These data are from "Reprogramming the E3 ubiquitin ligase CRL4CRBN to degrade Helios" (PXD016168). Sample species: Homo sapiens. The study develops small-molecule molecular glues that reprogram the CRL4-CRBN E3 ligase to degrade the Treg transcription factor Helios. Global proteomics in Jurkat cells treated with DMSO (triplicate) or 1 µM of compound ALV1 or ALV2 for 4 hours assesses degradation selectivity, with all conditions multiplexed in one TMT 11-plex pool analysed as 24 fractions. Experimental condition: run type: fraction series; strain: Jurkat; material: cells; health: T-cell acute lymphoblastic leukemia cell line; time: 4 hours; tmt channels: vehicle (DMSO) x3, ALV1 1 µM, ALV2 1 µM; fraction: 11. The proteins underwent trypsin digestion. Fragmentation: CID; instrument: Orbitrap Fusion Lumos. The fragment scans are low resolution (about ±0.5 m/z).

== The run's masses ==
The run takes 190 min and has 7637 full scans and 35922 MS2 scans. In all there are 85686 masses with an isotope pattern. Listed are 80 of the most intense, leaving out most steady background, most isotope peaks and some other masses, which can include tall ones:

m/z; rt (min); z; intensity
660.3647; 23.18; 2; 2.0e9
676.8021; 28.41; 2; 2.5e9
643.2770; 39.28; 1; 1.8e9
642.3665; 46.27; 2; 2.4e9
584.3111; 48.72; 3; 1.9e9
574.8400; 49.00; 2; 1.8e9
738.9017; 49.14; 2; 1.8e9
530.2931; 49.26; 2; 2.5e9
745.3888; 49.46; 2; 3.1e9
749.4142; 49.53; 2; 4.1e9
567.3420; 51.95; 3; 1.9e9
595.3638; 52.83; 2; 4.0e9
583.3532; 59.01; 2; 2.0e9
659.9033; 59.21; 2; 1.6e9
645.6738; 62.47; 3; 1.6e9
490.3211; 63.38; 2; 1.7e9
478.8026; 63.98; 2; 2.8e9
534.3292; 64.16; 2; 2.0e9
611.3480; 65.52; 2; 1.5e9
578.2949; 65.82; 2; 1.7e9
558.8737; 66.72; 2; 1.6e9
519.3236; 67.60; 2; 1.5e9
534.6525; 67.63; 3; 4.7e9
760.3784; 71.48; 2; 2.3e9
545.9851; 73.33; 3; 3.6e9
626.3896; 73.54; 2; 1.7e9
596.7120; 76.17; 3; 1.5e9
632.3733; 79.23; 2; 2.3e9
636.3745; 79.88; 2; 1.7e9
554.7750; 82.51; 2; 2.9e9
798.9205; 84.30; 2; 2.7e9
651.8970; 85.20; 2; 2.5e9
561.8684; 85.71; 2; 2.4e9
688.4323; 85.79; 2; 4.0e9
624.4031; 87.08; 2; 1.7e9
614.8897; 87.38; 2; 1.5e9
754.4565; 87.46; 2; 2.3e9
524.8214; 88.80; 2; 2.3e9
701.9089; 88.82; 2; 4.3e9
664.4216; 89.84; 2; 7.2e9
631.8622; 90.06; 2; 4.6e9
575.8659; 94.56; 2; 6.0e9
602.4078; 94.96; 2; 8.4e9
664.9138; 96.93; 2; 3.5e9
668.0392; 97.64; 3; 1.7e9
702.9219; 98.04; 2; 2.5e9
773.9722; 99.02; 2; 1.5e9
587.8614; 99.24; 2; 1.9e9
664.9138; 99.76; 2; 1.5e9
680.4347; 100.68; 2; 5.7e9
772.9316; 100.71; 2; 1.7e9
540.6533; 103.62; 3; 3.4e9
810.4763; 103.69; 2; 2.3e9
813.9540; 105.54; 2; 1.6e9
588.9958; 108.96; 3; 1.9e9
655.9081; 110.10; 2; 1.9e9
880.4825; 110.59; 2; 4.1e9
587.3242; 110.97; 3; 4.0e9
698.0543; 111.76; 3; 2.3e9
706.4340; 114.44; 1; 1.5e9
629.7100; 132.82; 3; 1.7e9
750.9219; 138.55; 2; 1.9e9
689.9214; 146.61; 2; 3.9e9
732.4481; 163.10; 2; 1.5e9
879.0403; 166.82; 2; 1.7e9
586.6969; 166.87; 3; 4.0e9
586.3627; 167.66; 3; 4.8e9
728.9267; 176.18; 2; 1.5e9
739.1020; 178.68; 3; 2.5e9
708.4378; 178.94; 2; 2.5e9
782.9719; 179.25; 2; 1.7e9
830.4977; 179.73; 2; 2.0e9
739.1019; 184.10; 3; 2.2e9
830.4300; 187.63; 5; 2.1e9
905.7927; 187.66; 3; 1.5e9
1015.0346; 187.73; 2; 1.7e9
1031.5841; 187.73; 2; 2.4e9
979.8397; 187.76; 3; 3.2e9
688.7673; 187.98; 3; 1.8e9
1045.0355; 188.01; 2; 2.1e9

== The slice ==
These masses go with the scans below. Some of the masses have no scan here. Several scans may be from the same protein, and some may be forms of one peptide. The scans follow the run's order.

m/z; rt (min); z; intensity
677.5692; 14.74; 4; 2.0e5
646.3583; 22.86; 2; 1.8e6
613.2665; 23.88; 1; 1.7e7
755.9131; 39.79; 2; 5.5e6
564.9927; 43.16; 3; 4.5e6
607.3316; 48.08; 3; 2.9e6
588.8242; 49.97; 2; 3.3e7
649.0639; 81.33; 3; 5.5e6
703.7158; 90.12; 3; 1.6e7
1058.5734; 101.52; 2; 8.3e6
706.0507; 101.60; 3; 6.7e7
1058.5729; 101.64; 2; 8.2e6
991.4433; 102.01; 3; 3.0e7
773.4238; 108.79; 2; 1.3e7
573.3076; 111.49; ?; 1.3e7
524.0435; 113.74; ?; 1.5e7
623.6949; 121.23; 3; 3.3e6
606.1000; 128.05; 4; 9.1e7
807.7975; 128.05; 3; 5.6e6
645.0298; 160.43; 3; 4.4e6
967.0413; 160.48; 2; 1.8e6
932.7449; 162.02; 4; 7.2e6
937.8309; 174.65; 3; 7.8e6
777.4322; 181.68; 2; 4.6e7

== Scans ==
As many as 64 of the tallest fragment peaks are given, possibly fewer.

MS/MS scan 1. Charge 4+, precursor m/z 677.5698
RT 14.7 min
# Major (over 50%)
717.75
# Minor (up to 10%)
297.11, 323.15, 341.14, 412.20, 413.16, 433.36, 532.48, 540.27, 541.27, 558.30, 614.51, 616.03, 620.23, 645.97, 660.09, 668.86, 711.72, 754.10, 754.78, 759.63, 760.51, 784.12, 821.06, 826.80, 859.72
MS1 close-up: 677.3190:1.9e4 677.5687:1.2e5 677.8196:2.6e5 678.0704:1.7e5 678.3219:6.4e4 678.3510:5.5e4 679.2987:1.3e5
Ranking:
1. ETQAQPPDGDHSPGNHEQSYVGK[TMT6plex] - fairly confident
Protein: Peroxisomal membrane protein PEX16 (PEX16, Q9Y5Y5)
Identified fragments:
| m/z | ion |
|---|---|
| 433.36 | y2 |
| 717.75 | y18+++ |
| 784.12 | y20+++ |
| 558.30 | b5 |
| 341.14 | b3-H2O |
| 412.20 | b4-H2O |
| 540.27 | b5-H2O |
| 413.16 | b4-H2O 13C |
| 541.27 | b5-H2O 13C |

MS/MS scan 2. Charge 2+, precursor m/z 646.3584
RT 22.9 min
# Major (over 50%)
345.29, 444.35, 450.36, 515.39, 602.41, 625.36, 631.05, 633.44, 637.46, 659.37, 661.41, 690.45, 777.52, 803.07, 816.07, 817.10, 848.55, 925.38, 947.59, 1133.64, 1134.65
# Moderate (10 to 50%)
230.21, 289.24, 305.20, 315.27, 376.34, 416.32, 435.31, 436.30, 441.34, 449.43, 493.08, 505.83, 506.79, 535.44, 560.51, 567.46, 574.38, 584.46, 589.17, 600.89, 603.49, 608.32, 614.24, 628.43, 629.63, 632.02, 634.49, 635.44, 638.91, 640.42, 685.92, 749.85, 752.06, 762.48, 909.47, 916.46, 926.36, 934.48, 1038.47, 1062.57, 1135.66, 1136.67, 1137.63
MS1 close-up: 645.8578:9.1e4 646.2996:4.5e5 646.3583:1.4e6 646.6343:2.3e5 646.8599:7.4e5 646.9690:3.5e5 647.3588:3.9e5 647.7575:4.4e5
Ranking:
1. [TMT6plex]-DVASGPC[Carbamidomethyl]K[TMT6plex] - confident
Protein: Sex comb on midleg-like protein 2 (SCML2, Q9UQR0)
Identified fragments:
| m/z | ion |
|---|---|
| 376.34 | y1 |
| 633.44 | y3 |
| 690.45 | y4 |
| 777.52 | y5 |
| 848.55 | y6 |
| 947.59 | y7 |
| 345.29 | b1 |
| 444.35 | b2 |
| 515.39 | b3 |
| 602.41 | b4 |
| 659.37 | b5 |
| 916.46 | b7 |
| 584.46 | b4-H2O |
| 416.32 | a2 |
| 574.38 | a4 |
| 637.46 | p-H2O++ |

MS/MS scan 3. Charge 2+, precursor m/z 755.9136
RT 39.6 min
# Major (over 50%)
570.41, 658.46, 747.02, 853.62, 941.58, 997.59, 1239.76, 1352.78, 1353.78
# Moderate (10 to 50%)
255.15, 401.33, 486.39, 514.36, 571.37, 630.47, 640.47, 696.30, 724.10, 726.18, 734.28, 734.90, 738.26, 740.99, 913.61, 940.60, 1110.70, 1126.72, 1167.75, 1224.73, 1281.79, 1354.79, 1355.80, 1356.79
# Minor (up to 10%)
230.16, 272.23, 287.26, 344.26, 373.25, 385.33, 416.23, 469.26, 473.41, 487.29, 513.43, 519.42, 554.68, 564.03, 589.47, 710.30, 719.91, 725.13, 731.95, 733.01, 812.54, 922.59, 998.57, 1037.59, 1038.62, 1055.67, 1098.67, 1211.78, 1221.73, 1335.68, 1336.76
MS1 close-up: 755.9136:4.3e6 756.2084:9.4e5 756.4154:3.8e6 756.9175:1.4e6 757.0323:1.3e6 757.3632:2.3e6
Ranking:
1. [TMT6plex]-GGGLGSPGEGGALPR - confident
Protein: Cytoplasmic tRNA 2-thiolation protein 1 (CTU1, Q7Z7A3)
Identified fragments:
| m/z | ion |
|---|---|
| 272.23 | y2 |
| 385.33 | y3 |
| 513.43 | y5 |
| 570.41 | y6 |
| 853.62 | y9 |
| 940.60 | y10 |
| 997.59 | y11 |
| 1110.70 | y12 |
| 1167.75 | y13 |
| 1224.73 | y14 |
| 287.26 | b1 |
| 344.26 | b2 |
| 401.33 | b3 |
| 514.36 | b4 |
| 658.46 | b6 |
| 812.54 | b8 |
| 941.58 | b9 |
| 1055.67 | b11 |
| 1126.72 | b12 |
| 1239.76 | b13 |
| 1336.76 | b14 |
| 255.15 | y2-NH3 |
| 922.59 | y10-H2O |
| 640.47 | b6-H2O |
| 1037.59 | b11-H2O |
| 1038.62 | b11-NH3 |
| 1221.73 | b13-H2O |
| 373.25 | a3 |
| 486.39 | a4 |
| 630.47 | a6 |
| 913.61 | a9 |
| 1098.67 | a12 |
| 1211.78 | a13 |
| 747.02 | p-H2O++ |

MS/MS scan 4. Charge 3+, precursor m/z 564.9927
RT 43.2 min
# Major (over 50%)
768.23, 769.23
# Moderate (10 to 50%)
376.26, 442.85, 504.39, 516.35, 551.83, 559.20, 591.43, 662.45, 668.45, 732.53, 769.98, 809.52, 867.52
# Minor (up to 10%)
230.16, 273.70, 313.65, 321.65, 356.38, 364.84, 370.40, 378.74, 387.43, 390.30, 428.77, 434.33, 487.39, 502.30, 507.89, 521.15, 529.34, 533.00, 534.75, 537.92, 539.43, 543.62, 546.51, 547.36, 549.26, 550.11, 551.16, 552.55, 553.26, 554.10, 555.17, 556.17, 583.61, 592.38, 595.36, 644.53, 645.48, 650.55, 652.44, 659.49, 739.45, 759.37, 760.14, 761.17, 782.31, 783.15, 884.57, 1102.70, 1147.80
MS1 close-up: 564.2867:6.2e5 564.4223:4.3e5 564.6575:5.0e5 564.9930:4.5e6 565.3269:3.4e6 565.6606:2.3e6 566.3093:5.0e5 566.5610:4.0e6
Ranking:
1. [TMT6plex]-C[Carbamidomethyl]RPLQFASQK[TMT6plex] - confident
Protein: Cytoplasmic tRNA 2-thiolation protein 1 (CTU1, Q7Z7A3)
Identified fragments:
| m/z | ion |
|---|---|
| 376.26 | y1 |
| 504.39 | y2 |
| 591.43 | y3 |
| 662.45 | y4 |
| 809.52 | y5 |
| 1147.80 | y8 |
| 652.44 | y9++ |
| 390.30 | b1 |
| 273.70 | b2++ |
| 378.74 | b4++ |
| 884.57 | b5 |
| 442.85 | b5++ |
| 516.35 | b6++ |
| 1102.70 | b7 |
| 551.83 | b7++ |
| 595.36 | b8++ |
| 659.49 | b9++ |
| 487.39 | y2-NH3 |
| 645.48 | y4-NH3 |
| 529.34 | b2-NH3 |
| 739.45 | b4-NH3 |
| 867.52 | b5-NH3 |
| 559.20 | p-H2O+++ |
| 592.38 | y3 13C |

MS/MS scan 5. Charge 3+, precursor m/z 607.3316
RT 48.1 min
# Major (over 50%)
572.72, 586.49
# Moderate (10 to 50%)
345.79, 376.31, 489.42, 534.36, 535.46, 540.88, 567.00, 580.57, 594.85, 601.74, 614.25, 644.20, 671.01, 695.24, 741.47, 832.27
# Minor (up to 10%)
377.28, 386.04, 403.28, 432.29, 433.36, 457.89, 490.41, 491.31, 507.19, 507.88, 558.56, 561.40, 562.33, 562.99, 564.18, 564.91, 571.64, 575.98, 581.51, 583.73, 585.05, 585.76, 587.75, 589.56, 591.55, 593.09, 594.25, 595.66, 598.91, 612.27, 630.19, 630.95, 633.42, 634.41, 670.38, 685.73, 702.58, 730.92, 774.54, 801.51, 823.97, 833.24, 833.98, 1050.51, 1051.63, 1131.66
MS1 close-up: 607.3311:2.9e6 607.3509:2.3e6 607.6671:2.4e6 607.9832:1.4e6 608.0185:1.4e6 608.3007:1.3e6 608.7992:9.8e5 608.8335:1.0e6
Ranking: no confident match

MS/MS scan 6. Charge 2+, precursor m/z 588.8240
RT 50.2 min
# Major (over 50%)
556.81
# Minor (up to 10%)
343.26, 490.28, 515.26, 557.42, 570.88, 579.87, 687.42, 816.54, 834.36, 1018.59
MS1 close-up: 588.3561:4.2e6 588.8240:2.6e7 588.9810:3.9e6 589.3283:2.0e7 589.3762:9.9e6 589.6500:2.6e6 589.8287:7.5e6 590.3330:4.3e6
Ranking:
1. [TMT6plex]-LM[Oxidation]PTQWR - fairly confident
Protein: Cell division cycle 5-like protein (CDC5L, Q99459)
Identified fragments:
| m/z | ion |
|---|---|
| 490.28 | b2 |
| 579.87 | p-H2O++ |

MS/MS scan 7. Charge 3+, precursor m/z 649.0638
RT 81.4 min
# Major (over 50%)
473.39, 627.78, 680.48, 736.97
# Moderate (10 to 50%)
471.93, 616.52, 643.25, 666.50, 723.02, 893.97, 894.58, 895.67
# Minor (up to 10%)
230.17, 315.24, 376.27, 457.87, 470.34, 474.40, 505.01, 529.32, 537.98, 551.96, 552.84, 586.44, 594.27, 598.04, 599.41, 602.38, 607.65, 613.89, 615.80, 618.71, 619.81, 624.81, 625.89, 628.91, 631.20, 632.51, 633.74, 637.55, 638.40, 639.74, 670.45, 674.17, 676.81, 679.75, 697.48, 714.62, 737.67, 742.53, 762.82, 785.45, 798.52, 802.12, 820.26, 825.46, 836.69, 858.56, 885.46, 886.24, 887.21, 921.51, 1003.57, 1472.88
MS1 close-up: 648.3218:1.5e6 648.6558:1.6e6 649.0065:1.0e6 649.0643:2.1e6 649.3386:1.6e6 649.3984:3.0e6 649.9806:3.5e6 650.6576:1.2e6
Ranking:
1. [TMT6plex]-IK[TMT6plex]LEC[Carbamidomethyl]EQIPK[TMT6plex] - confident
Protein: Zinc finger CCCH domain-containing protein 8 (ZC3H8, Q8N5P1)
Identified fragments:
| m/z | ion |
|---|---|
| 376.27 | y1 |
| 473.39 | y2 |
| 586.44 | y3 |
| 714.62 | y4 |
| 1003.57 | y6 |
| 802.12 | y9++ |
| 471.93 | b4++ |
| 551.96 | b5++ |
| 616.52 | b6++ |
| 680.48 | b7++ |
| 1472.88 | b8 |
| 736.97 | b8++ |
| 785.45 | b9++ |
| 697.48 | y4-NH3 |
| 315.24 | a1 |
| 643.25 | p-H2O+++ |
| 474.40 | y2 13C |

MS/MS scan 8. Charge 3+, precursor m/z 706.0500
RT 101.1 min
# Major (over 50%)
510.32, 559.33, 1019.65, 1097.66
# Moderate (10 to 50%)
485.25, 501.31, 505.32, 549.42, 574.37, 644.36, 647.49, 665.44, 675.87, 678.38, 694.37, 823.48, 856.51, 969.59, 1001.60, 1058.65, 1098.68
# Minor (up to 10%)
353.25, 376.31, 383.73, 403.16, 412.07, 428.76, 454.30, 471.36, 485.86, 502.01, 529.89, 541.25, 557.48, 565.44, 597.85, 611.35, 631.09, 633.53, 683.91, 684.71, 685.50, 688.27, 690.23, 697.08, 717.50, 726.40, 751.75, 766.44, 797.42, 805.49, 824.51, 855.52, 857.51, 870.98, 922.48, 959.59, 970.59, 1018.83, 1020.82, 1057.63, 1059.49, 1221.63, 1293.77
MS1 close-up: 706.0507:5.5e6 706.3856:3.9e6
Ranking:
1. [TMT6plex]-LVDSPDIQPVGTC[Carbamidomethyl]EK[TMT6plex] - confident
Protein: Sex comb on midleg-like protein 2 (SCML2, Q9UQR0)
Identified fragments:
| m/z | ion |
|---|---|
| 376.31 | y1 |
| 505.32 | y2 |
| 665.44 | y3 |
| 766.44 | y4 |
| 383.73 | y4++ |
| 823.48 | y5 |
| 922.48 | y6 |
| 1019.65 | y7 |
| 510.32 | y7++ |
| 574.37 | y8++ |
| 631.09 | y9++ |
| 557.48 | b3 |
| 644.36 | b4 |
| 856.51 | b6 |
| 969.59 | b7 |
| 485.25 | b7++ |
| 1097.66 | b8 |
| 549.42 | b8++ |
| 597.85 | b9++ |
| 1293.77 | b10 |
| 647.49 | b10++ |
| 675.87 | b11++ |
| 726.40 | b12++ |
| 870.98 | b14++ |
| 805.49 | y5-H2O |
| 1001.60 | y7-H2O |
| 501.31 | y7-H2O++ |
| 565.44 | y8-H2O++ |
| 717.50 | b12-H2O++ |
| 797.42 | b13-H2O++ |
| 824.51 | y5 13C |
| 857.51 | b6 13C |
| 970.59 | b7 13C |
| 1020.82 | y7 13C |
| 1098.68 | b8 13C |

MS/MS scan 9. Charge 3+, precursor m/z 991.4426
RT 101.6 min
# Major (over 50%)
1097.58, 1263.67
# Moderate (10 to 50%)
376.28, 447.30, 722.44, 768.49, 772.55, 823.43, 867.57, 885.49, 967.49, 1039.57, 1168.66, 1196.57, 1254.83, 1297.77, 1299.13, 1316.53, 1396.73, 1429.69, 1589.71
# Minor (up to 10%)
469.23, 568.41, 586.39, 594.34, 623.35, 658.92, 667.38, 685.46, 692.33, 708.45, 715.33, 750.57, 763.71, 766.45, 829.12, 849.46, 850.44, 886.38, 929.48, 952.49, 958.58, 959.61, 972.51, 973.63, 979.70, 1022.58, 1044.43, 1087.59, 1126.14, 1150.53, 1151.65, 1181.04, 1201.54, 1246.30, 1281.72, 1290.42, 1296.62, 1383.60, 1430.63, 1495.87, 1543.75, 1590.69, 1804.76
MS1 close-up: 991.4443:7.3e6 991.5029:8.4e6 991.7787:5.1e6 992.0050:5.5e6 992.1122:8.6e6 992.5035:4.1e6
Ranking:
1. [TMT6plex]-DYDVYSDNDIC[Carbamidomethyl]SQESEDNFAK[TMT6plex] - confident
Protein: Zinc finger CCCH domain-containing protein 8 (ZC3H8, Q8N5P1)
Identified fragments:
| m/z | ion |
|---|---|
| 376.28 | y1 |
| 447.30 | y2 |
| 594.34 | y3 |
| 708.45 | y4 |
| 823.43 | y5 |
| 952.49 | y6 |
| 1039.57 | y7 |
| 1168.66 | y8 |
| 1296.62 | y9 |
| 1383.60 | y10 |
| 692.33 | y10++ |
| 1543.75 | y11 |
| 772.55 | y11++ |
| 829.12 | y12++ |
| 1044.43 | y16++ |
| 1126.14 | y17++ |
| 623.35 | b3 |
| 722.44 | b4 |
| 885.49 | b5 |
| 972.51 | b6 |
| 1087.59 | b7 |
| 1201.54 | b8 |
| 1316.53 | b9 |
| 1429.69 | b10 |
| 715.33 | b10++ |
| 1589.71 | b11 |
| 1804.76 | b13 |
| 967.49 | b14++ |
| 1263.67 | b19++ |
| 1299.13 | b20++ |
| 1022.58 | y7-NH3 |
| 1150.53 | y8-H2O |
| 867.57 | b5-H2O |
| 958.58 | b14-H2O++ |
| 1181.04 | b18-H2O++ |
| 1254.83 | b19-H2O++ |
| 1430.63 | b10 13C |
| 1590.69 | b11 13C |

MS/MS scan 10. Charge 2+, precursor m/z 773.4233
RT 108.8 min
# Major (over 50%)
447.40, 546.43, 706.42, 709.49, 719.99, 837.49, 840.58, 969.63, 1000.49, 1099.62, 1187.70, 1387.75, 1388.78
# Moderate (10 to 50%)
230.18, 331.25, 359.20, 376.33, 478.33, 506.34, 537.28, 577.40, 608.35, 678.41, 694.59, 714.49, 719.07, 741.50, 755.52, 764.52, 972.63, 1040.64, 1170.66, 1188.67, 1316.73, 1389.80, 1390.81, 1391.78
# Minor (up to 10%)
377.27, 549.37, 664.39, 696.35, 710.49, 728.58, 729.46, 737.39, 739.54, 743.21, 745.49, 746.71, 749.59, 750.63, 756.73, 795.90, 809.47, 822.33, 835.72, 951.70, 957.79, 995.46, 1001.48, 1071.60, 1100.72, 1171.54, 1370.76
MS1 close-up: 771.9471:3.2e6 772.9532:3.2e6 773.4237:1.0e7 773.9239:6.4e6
Ranking:
1. [TMT6plex]-Q[Deamidated]FAEMYVAK[TMT6plex] - confident
Protein: Elongation factor 2 (EEF2, P13639)
Identified fragments:
| m/z | ion |
|---|---|
| 376.33 | y1 |
| 447.40 | y2 |
| 546.43 | y3 |
| 709.49 | y4 |
| 840.58 | y5 |
| 969.63 | y6 |
| 1040.64 | y7 |
| 1187.70 | y8 |
| 359.20 | b1 |
| 506.34 | b2 |
| 577.40 | b3 |
| 706.42 | b4 |
| 837.49 | b5 |
| 1000.49 | b6 |
| 1099.62 | b7 |
| 1170.66 | b8 |
| 331.25 | a1 |
| 478.33 | a2 |
| 549.37 | a3 |
| 678.41 | a4 |
| 809.47 | a5 |
| 972.63 | a6 |
| 1071.60 | a7 |
| 764.52 | p-H2O++ |
| 377.27 | y1 13C |
| 710.49 | y4 13C |
| 1001.48 | b6 13C |
| 1100.72 | b7 13C |
| 1171.54 | b8 13C |
| 1188.67 | y8 13C |

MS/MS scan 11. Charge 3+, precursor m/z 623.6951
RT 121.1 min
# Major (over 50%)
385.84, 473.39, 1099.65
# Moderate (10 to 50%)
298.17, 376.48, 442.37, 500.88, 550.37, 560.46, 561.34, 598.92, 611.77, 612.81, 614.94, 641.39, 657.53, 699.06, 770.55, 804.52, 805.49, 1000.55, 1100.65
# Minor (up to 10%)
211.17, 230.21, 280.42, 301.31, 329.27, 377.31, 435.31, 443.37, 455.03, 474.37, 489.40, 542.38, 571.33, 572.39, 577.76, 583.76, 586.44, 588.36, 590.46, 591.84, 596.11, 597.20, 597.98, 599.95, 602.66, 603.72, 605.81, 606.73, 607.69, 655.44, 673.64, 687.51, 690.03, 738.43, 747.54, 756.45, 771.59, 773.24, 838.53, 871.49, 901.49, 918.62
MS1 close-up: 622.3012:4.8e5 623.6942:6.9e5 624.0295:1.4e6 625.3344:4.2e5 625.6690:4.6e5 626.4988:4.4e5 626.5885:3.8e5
Ranking:
1. SPQQTVPYVVPLSPK[TMT6plex] - confident
Protein: Sex comb on midleg-like protein 2 (SCML2, Q9UQR0)
Identified fragments:
| m/z | ion |
|---|---|
| 376.48 | y1 |
| 473.39 | y2 |
| 560.46 | y3 |
| 673.64 | y4 |
| 770.55 | y5 |
| 385.84 | y5++ |
| 435.31 | y6++ |
| 614.94 | y9++ |
| 641.39 | b6 |
| 738.43 | b7 |
| 901.49 | b8 |
| 1000.55 | b9 |
| 500.88 | b9++ |
| 1099.65 | b10 |
| 550.37 | b10++ |
| 598.92 | b11++ |
| 699.06 | b13++ |
| 747.54 | b14++ |
| 442.37 | b8-H2O++ |
| 377.31 | y1 13C |
| 474.37 | y2 13C |
| 561.34 | y3 13C |
| 771.59 | y5 13C |
| 1100.65 | b10 13C |

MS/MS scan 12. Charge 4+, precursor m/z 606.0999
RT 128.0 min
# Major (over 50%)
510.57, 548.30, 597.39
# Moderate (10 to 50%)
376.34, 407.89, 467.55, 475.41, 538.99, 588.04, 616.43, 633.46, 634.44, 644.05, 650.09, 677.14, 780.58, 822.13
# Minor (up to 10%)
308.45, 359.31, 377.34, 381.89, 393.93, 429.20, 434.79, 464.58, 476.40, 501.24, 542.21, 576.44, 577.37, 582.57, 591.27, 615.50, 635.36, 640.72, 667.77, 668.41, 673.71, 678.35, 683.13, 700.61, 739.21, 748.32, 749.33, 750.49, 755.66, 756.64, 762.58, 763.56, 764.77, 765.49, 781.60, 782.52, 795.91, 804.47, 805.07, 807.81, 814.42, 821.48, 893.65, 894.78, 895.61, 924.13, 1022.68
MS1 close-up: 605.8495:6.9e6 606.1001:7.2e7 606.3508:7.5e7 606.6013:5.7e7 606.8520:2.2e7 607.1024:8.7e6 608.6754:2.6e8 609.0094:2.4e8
Ranking:
1. [TMT6plex]-EFGGGHIK[TMT6plex]DELFGTVK[TMT6plex] - confident
Protein: Twinfilin-2 (TWF2, Q6IBS0)
Identified fragments:
| m/z | ion |
|---|---|
| 376.34 | y1 |
| 475.41 | y2 |
| 576.44 | y3 |
| 633.46 | y4 |
| 780.58 | y5 |
| 893.65 | y6 |
| 1022.68 | y7 |
| 748.32 | y9++ |
| 804.47 | y10++ |
| 814.42 | b6 |
| 407.89 | b6++ |
| 429.20 | b8+++ |
| 700.61 | b9++ |
| 467.55 | b9+++ |
| 510.57 | b10+++ |
| 821.48 | b11++ |
| 548.30 | b11+++ |
| 597.39 | b12+++ |
| 650.09 | b14+++ |
| 615.50 | y4-H2O |
| 762.58 | y5-H2O |
| 616.43 | y4-NH3 or b13+++ |
| 377.34 | y1 13C |
| 476.40 | y2 13C |
| 577.37 | y3 13C |
| 634.44 | y4 13C |
| 781.60 | y5 13C |

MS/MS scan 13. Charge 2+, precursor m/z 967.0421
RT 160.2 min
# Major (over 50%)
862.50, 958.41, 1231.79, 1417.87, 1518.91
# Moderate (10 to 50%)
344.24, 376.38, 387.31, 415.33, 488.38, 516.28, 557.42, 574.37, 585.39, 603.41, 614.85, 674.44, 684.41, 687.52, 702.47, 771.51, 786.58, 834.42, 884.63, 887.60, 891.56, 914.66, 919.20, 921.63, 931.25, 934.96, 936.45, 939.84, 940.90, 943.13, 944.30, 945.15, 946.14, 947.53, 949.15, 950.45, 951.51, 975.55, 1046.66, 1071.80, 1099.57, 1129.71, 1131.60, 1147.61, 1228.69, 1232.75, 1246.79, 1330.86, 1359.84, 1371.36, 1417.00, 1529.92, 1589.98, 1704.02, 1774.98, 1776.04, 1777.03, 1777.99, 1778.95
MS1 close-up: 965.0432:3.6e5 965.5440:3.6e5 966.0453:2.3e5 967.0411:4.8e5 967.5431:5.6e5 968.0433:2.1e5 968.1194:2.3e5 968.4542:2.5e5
Ranking:
1. [TMT6plex]-NATSVC[Carbamidomethyl]IATVIGITGAR - confident
Protein: Sex comb on midleg-like protein 2 (SCML2, Q9UQR0)
Identified fragments:
| m/z | ion |
|---|---|
| 574.37 | y6 |
| 687.52 | y7 |
| 786.58 | y8 |
| 887.60 | y9 |
| 1071.80 | y11 |
| 1231.79 | y12 |
| 1330.86 | y13 |
| 1417.87 | y14 |
| 1518.91 | y15 |
| 1589.98 | y16 |
| 344.24 | b1 |
| 415.33 | b2 |
| 516.28 | b3 |
| 603.41 | b4 |
| 702.47 | b5 |
| 862.50 | b6 |
| 975.55 | b7 |
| 1046.66 | b8 |
| 1147.61 | b9 |
| 1246.79 | b10 |
| 1359.84 | b11 |
| 1417.00 | b12 |
| 1529.92 | b13 |
| 557.42 | y6-NH3 |
| 585.39 | b4-H2O |
| 684.41 | b5-H2O |
| 1129.71 | b9-H2O |
| 1228.69 | b10-H2O |
| 488.38 | a3 |
| 674.44 | a5 |
| 834.42 | a6 |
| 947.53 | a7 |
| 387.31 | a2 or y4-NH3 |
| 958.41 | p-H2O++ |
| 1232.75 | y12 13C |

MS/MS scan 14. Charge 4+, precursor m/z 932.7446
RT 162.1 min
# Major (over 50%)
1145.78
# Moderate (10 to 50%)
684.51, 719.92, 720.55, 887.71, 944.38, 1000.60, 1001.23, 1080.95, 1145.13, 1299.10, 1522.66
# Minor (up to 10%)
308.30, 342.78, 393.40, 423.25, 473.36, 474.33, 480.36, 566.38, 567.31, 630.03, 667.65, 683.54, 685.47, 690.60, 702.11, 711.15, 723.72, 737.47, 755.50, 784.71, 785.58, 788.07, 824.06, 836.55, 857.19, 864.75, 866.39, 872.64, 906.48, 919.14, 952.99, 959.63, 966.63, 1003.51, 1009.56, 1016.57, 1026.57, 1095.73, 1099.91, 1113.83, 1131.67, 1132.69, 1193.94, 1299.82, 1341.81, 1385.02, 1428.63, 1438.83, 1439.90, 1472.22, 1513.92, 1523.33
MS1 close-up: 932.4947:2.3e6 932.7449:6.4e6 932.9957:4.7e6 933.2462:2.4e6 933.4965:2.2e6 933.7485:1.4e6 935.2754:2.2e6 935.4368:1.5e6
Ranking:
1. [TMT6plex]-FEK[TMT6plex]PENEIEAQLIC[Carbamidomethyl]EPPIN[Deamidated]GSSTPNPK[TMT6plex] via the M+1 peak - fairly confident
Protein: Protein NEDD1 (NEDD1, Q8NHV4)
Identified fragments:
| m/z | ion |
|---|---|
| 473.36 | y2 |
| 684.51 | y4 |
| 342.78 | y4++ |
| 872.64 | y6 |
| 959.63 | y7 |
| 1016.57 | y8 |
| 1131.67 | y9 |
| 566.38 | y9++ |
| 1438.83 | y12 |
| 719.92 | y12++ |
| 784.71 | y13++ |
| 864.75 | y14++ |
| 723.72 | b8++ |
| 788.07 | b9++ |
| 887.71 | b11++ |
| 944.38 | b12++ |
| 1000.60 | b13++ |
| 1080.95 | b14++ |
| 1145.13 | b15++ |
| 1193.94 | b16++ |
| 1299.10 | b18++ |
| 1385.02 | b20++ |
| 1522.66 | b23++ |
| 474.33 | y2 13C |
| 685.47 | y4 13C |
| 1132.69 | y9 13C |
| 1439.90 | y12 13C |

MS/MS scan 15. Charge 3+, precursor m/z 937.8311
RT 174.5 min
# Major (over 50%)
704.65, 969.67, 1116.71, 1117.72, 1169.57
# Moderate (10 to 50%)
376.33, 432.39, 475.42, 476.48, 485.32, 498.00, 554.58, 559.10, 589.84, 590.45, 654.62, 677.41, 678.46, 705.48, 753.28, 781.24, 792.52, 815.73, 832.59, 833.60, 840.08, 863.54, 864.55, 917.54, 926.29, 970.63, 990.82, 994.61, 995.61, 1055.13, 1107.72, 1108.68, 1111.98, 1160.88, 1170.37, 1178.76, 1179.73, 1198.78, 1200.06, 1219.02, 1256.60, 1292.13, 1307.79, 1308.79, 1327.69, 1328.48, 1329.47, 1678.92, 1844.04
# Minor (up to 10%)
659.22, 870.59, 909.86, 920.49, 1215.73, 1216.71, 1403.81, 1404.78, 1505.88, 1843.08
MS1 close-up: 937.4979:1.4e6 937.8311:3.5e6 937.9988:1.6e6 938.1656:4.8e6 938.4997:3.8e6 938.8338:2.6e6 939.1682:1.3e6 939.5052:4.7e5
Ranking:
1. [TMT6plex]-AITYNAMLAETSTVFHQNDVK[TMT6plex] - confident
Protein: Transmembrane protein 70, mitochondrial (TMEM70, Q9BUB7)
Identified fragments:
| m/z | ion |
|---|---|
| 376.33 | y1 |
| 475.42 | y2 |
| 590.45 | y3 |
| 704.65 | y4 |
| 832.59 | y5 |
| 969.67 | y6 |
| 485.32 | y6++ |
| 1116.71 | y7 |
| 559.10 | y7++ |
| 1215.73 | y8 |
| 659.22 | y9++ |
| 1403.81 | y10 |
| 753.28 | y11++ |
| 909.86 | y14++ |
| 1200.06 | y19++ |
| 1256.60 | y20++ |
| 792.52 | b5 |
| 863.54 | b6 |
| 432.39 | b6++ |
| 994.61 | b7 |
| 498.00 | b7++ |
| 1107.72 | b8 |
| 554.58 | b8++ |
| 1178.76 | b9 |
| 1307.79 | b10 |
| 654.62 | b10++ |
| 1843.08 | b15 |
| 990.82 | b16++ |
| 1111.98 | b18++ |
| 1219.02 | b20++ |
| 1198.78 | y8-NH3 |
| 1678.92 | b14-NH3 |
| 476.48 | y2 13C |
| 705.48 | y4 13C |
| 833.60 | y5 13C |
| 864.55 | b6 13C |
| 970.63 | y6 13C |
| 995.61 | b7 13C |
| 1108.68 | b8 13C |
| 1179.73 | b9 13C |
| 1404.78 | y10 13C |

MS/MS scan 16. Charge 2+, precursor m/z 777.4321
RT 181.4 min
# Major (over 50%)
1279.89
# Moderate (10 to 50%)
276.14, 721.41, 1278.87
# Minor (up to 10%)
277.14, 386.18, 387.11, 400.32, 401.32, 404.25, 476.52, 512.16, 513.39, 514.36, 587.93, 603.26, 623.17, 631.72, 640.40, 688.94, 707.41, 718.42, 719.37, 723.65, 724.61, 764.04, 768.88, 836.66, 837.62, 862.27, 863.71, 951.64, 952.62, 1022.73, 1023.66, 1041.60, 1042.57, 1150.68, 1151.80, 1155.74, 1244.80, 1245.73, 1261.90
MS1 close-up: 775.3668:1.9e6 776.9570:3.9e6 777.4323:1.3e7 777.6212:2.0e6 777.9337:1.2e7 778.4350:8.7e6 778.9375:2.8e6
Ranking:
1. [TMT6plex]-AVLPLLDAQQPC[Carbamidomethyl] - confident
Protein: Twinfilin-2 (TWF2, Q6IBS0)
Identified fragments:
| m/z | ion |
|---|---|
| 276.14 | y2 |
| 404.25 | y3 |
| 718.42 | y6 |
| 1041.60 | y9 |
| 400.32 | b2 |
| 513.39 | b3 |
| 723.65 | b5 |
| 836.66 | b6 |
| 951.64 | b7 |
| 1022.73 | b8 |
| 1150.68 | b9 |
| 1278.87 | b10 |
| 1023.66 | y9-H2O |
| 719.37 | y6 13C |

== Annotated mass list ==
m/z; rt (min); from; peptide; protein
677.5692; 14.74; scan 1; ETQAQPPDGDHSPGNHEQSYVGK[TMT6plex]; PEX16
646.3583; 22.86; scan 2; [TMT6plex]-DVASGPC[Carbamidomethyl]K[TMT6plex]; SCML2
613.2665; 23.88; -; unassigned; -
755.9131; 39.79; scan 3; [TMT6plex]-GGGLGSPGEGGALPR; CTU1
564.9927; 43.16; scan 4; [TMT6plex]-C[Carbamidomethyl]RPLQFASQK[TMT6plex]; CTU1
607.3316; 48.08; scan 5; unassigned; -
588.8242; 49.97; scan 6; [TMT6plex]-LM[Oxidation]PTQWR; CDC5L
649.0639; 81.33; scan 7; [TMT6plex]-IK[TMT6plex]LEC[Carbamidomethyl]EQIPK[TMT6plex]; ZC3H8
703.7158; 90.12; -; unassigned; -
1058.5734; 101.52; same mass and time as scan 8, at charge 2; [TMT6plex]-LVDSPDIQPVGTC[Carbamidomethyl]EK[TMT6plex]; SCML2
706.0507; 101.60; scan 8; [TMT6plex]-LVDSPDIQPVGTC[Carbamidomethyl]EK[TMT6plex]; SCML2
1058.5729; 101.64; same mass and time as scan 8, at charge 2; [TMT6plex]-LVDSPDIQPVGTC[Carbamidomethyl]EK[TMT6plex]; SCML2
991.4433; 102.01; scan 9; [TMT6plex]-DYDVYSDNDIC[Carbamidomethyl]SQESEDNFAK[TMT6plex]; ZC3H8
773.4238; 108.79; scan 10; [TMT6plex]-Q[Deamidated]FAEMYVAK[TMT6plex]; EEF2
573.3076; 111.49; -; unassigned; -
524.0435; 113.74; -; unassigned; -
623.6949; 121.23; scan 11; SPQQTVPYVVPLSPK[TMT6plex]; SCML2
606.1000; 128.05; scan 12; [TMT6plex]-EFGGGHIK[TMT6plex]DELFGTVK[TMT6plex]; TWF2
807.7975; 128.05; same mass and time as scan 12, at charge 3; [TMT6plex]-EFGGGHIK[TMT6plex]DELFGTVK[TMT6plex]; TWF2
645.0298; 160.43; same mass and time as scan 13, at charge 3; [TMT6plex]-NATSVC[Carbamidomethyl]IATVIGITGAR; SCML2
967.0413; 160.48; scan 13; [TMT6plex]-NATSVC[Carbamidomethyl]IATVIGITGAR; SCML2
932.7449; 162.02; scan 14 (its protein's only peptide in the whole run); [TMT6plex]-FEK[TMT6plex]PENEIEAQLIC[Carbamidomethyl]EPPIN[Deamidated]GSSTPNPK[TMT6plex] via the M+1 peak; NEDD1 (rests on one peptide)
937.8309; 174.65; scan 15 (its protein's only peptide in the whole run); [TMT6plex]-AITYNAMLAETSTVFHQNDVK[TMT6plex]; TMEM70 (rests on one peptide)
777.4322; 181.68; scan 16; [TMT6plex]-AVLPLLDAQQPC[Carbamidomethyl]; TWF2

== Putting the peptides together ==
- Scans 2, 8, 11 and 13: 4 peptides of Sex comb on midleg-like protein 2 (SCML2, Q9UQR0). These scans cover residues 76-92, 109-123, 344-351 and 499-513 of its 700 residues.
- Scans 3 and 4: 2 peptides of Cytoplasmic tRNA 2-thiolation protein 1 (CTU1, Q7Z7A3). These scans cover residues 195-219 of its 348 residues.
- Scans 7 and 9: 2 peptides of Zinc finger CCCH domain-containing protein 8 (ZC3H8, Q8N5P1). These scans cover residues 42-51 and 72-92 of its 291 residues.
- Scans 12 and 16: 2 peptides of Twinfilin-2 (TWF2, Q6IBS0). These scans cover residues 56-67 and 111-126 of its 349 residues.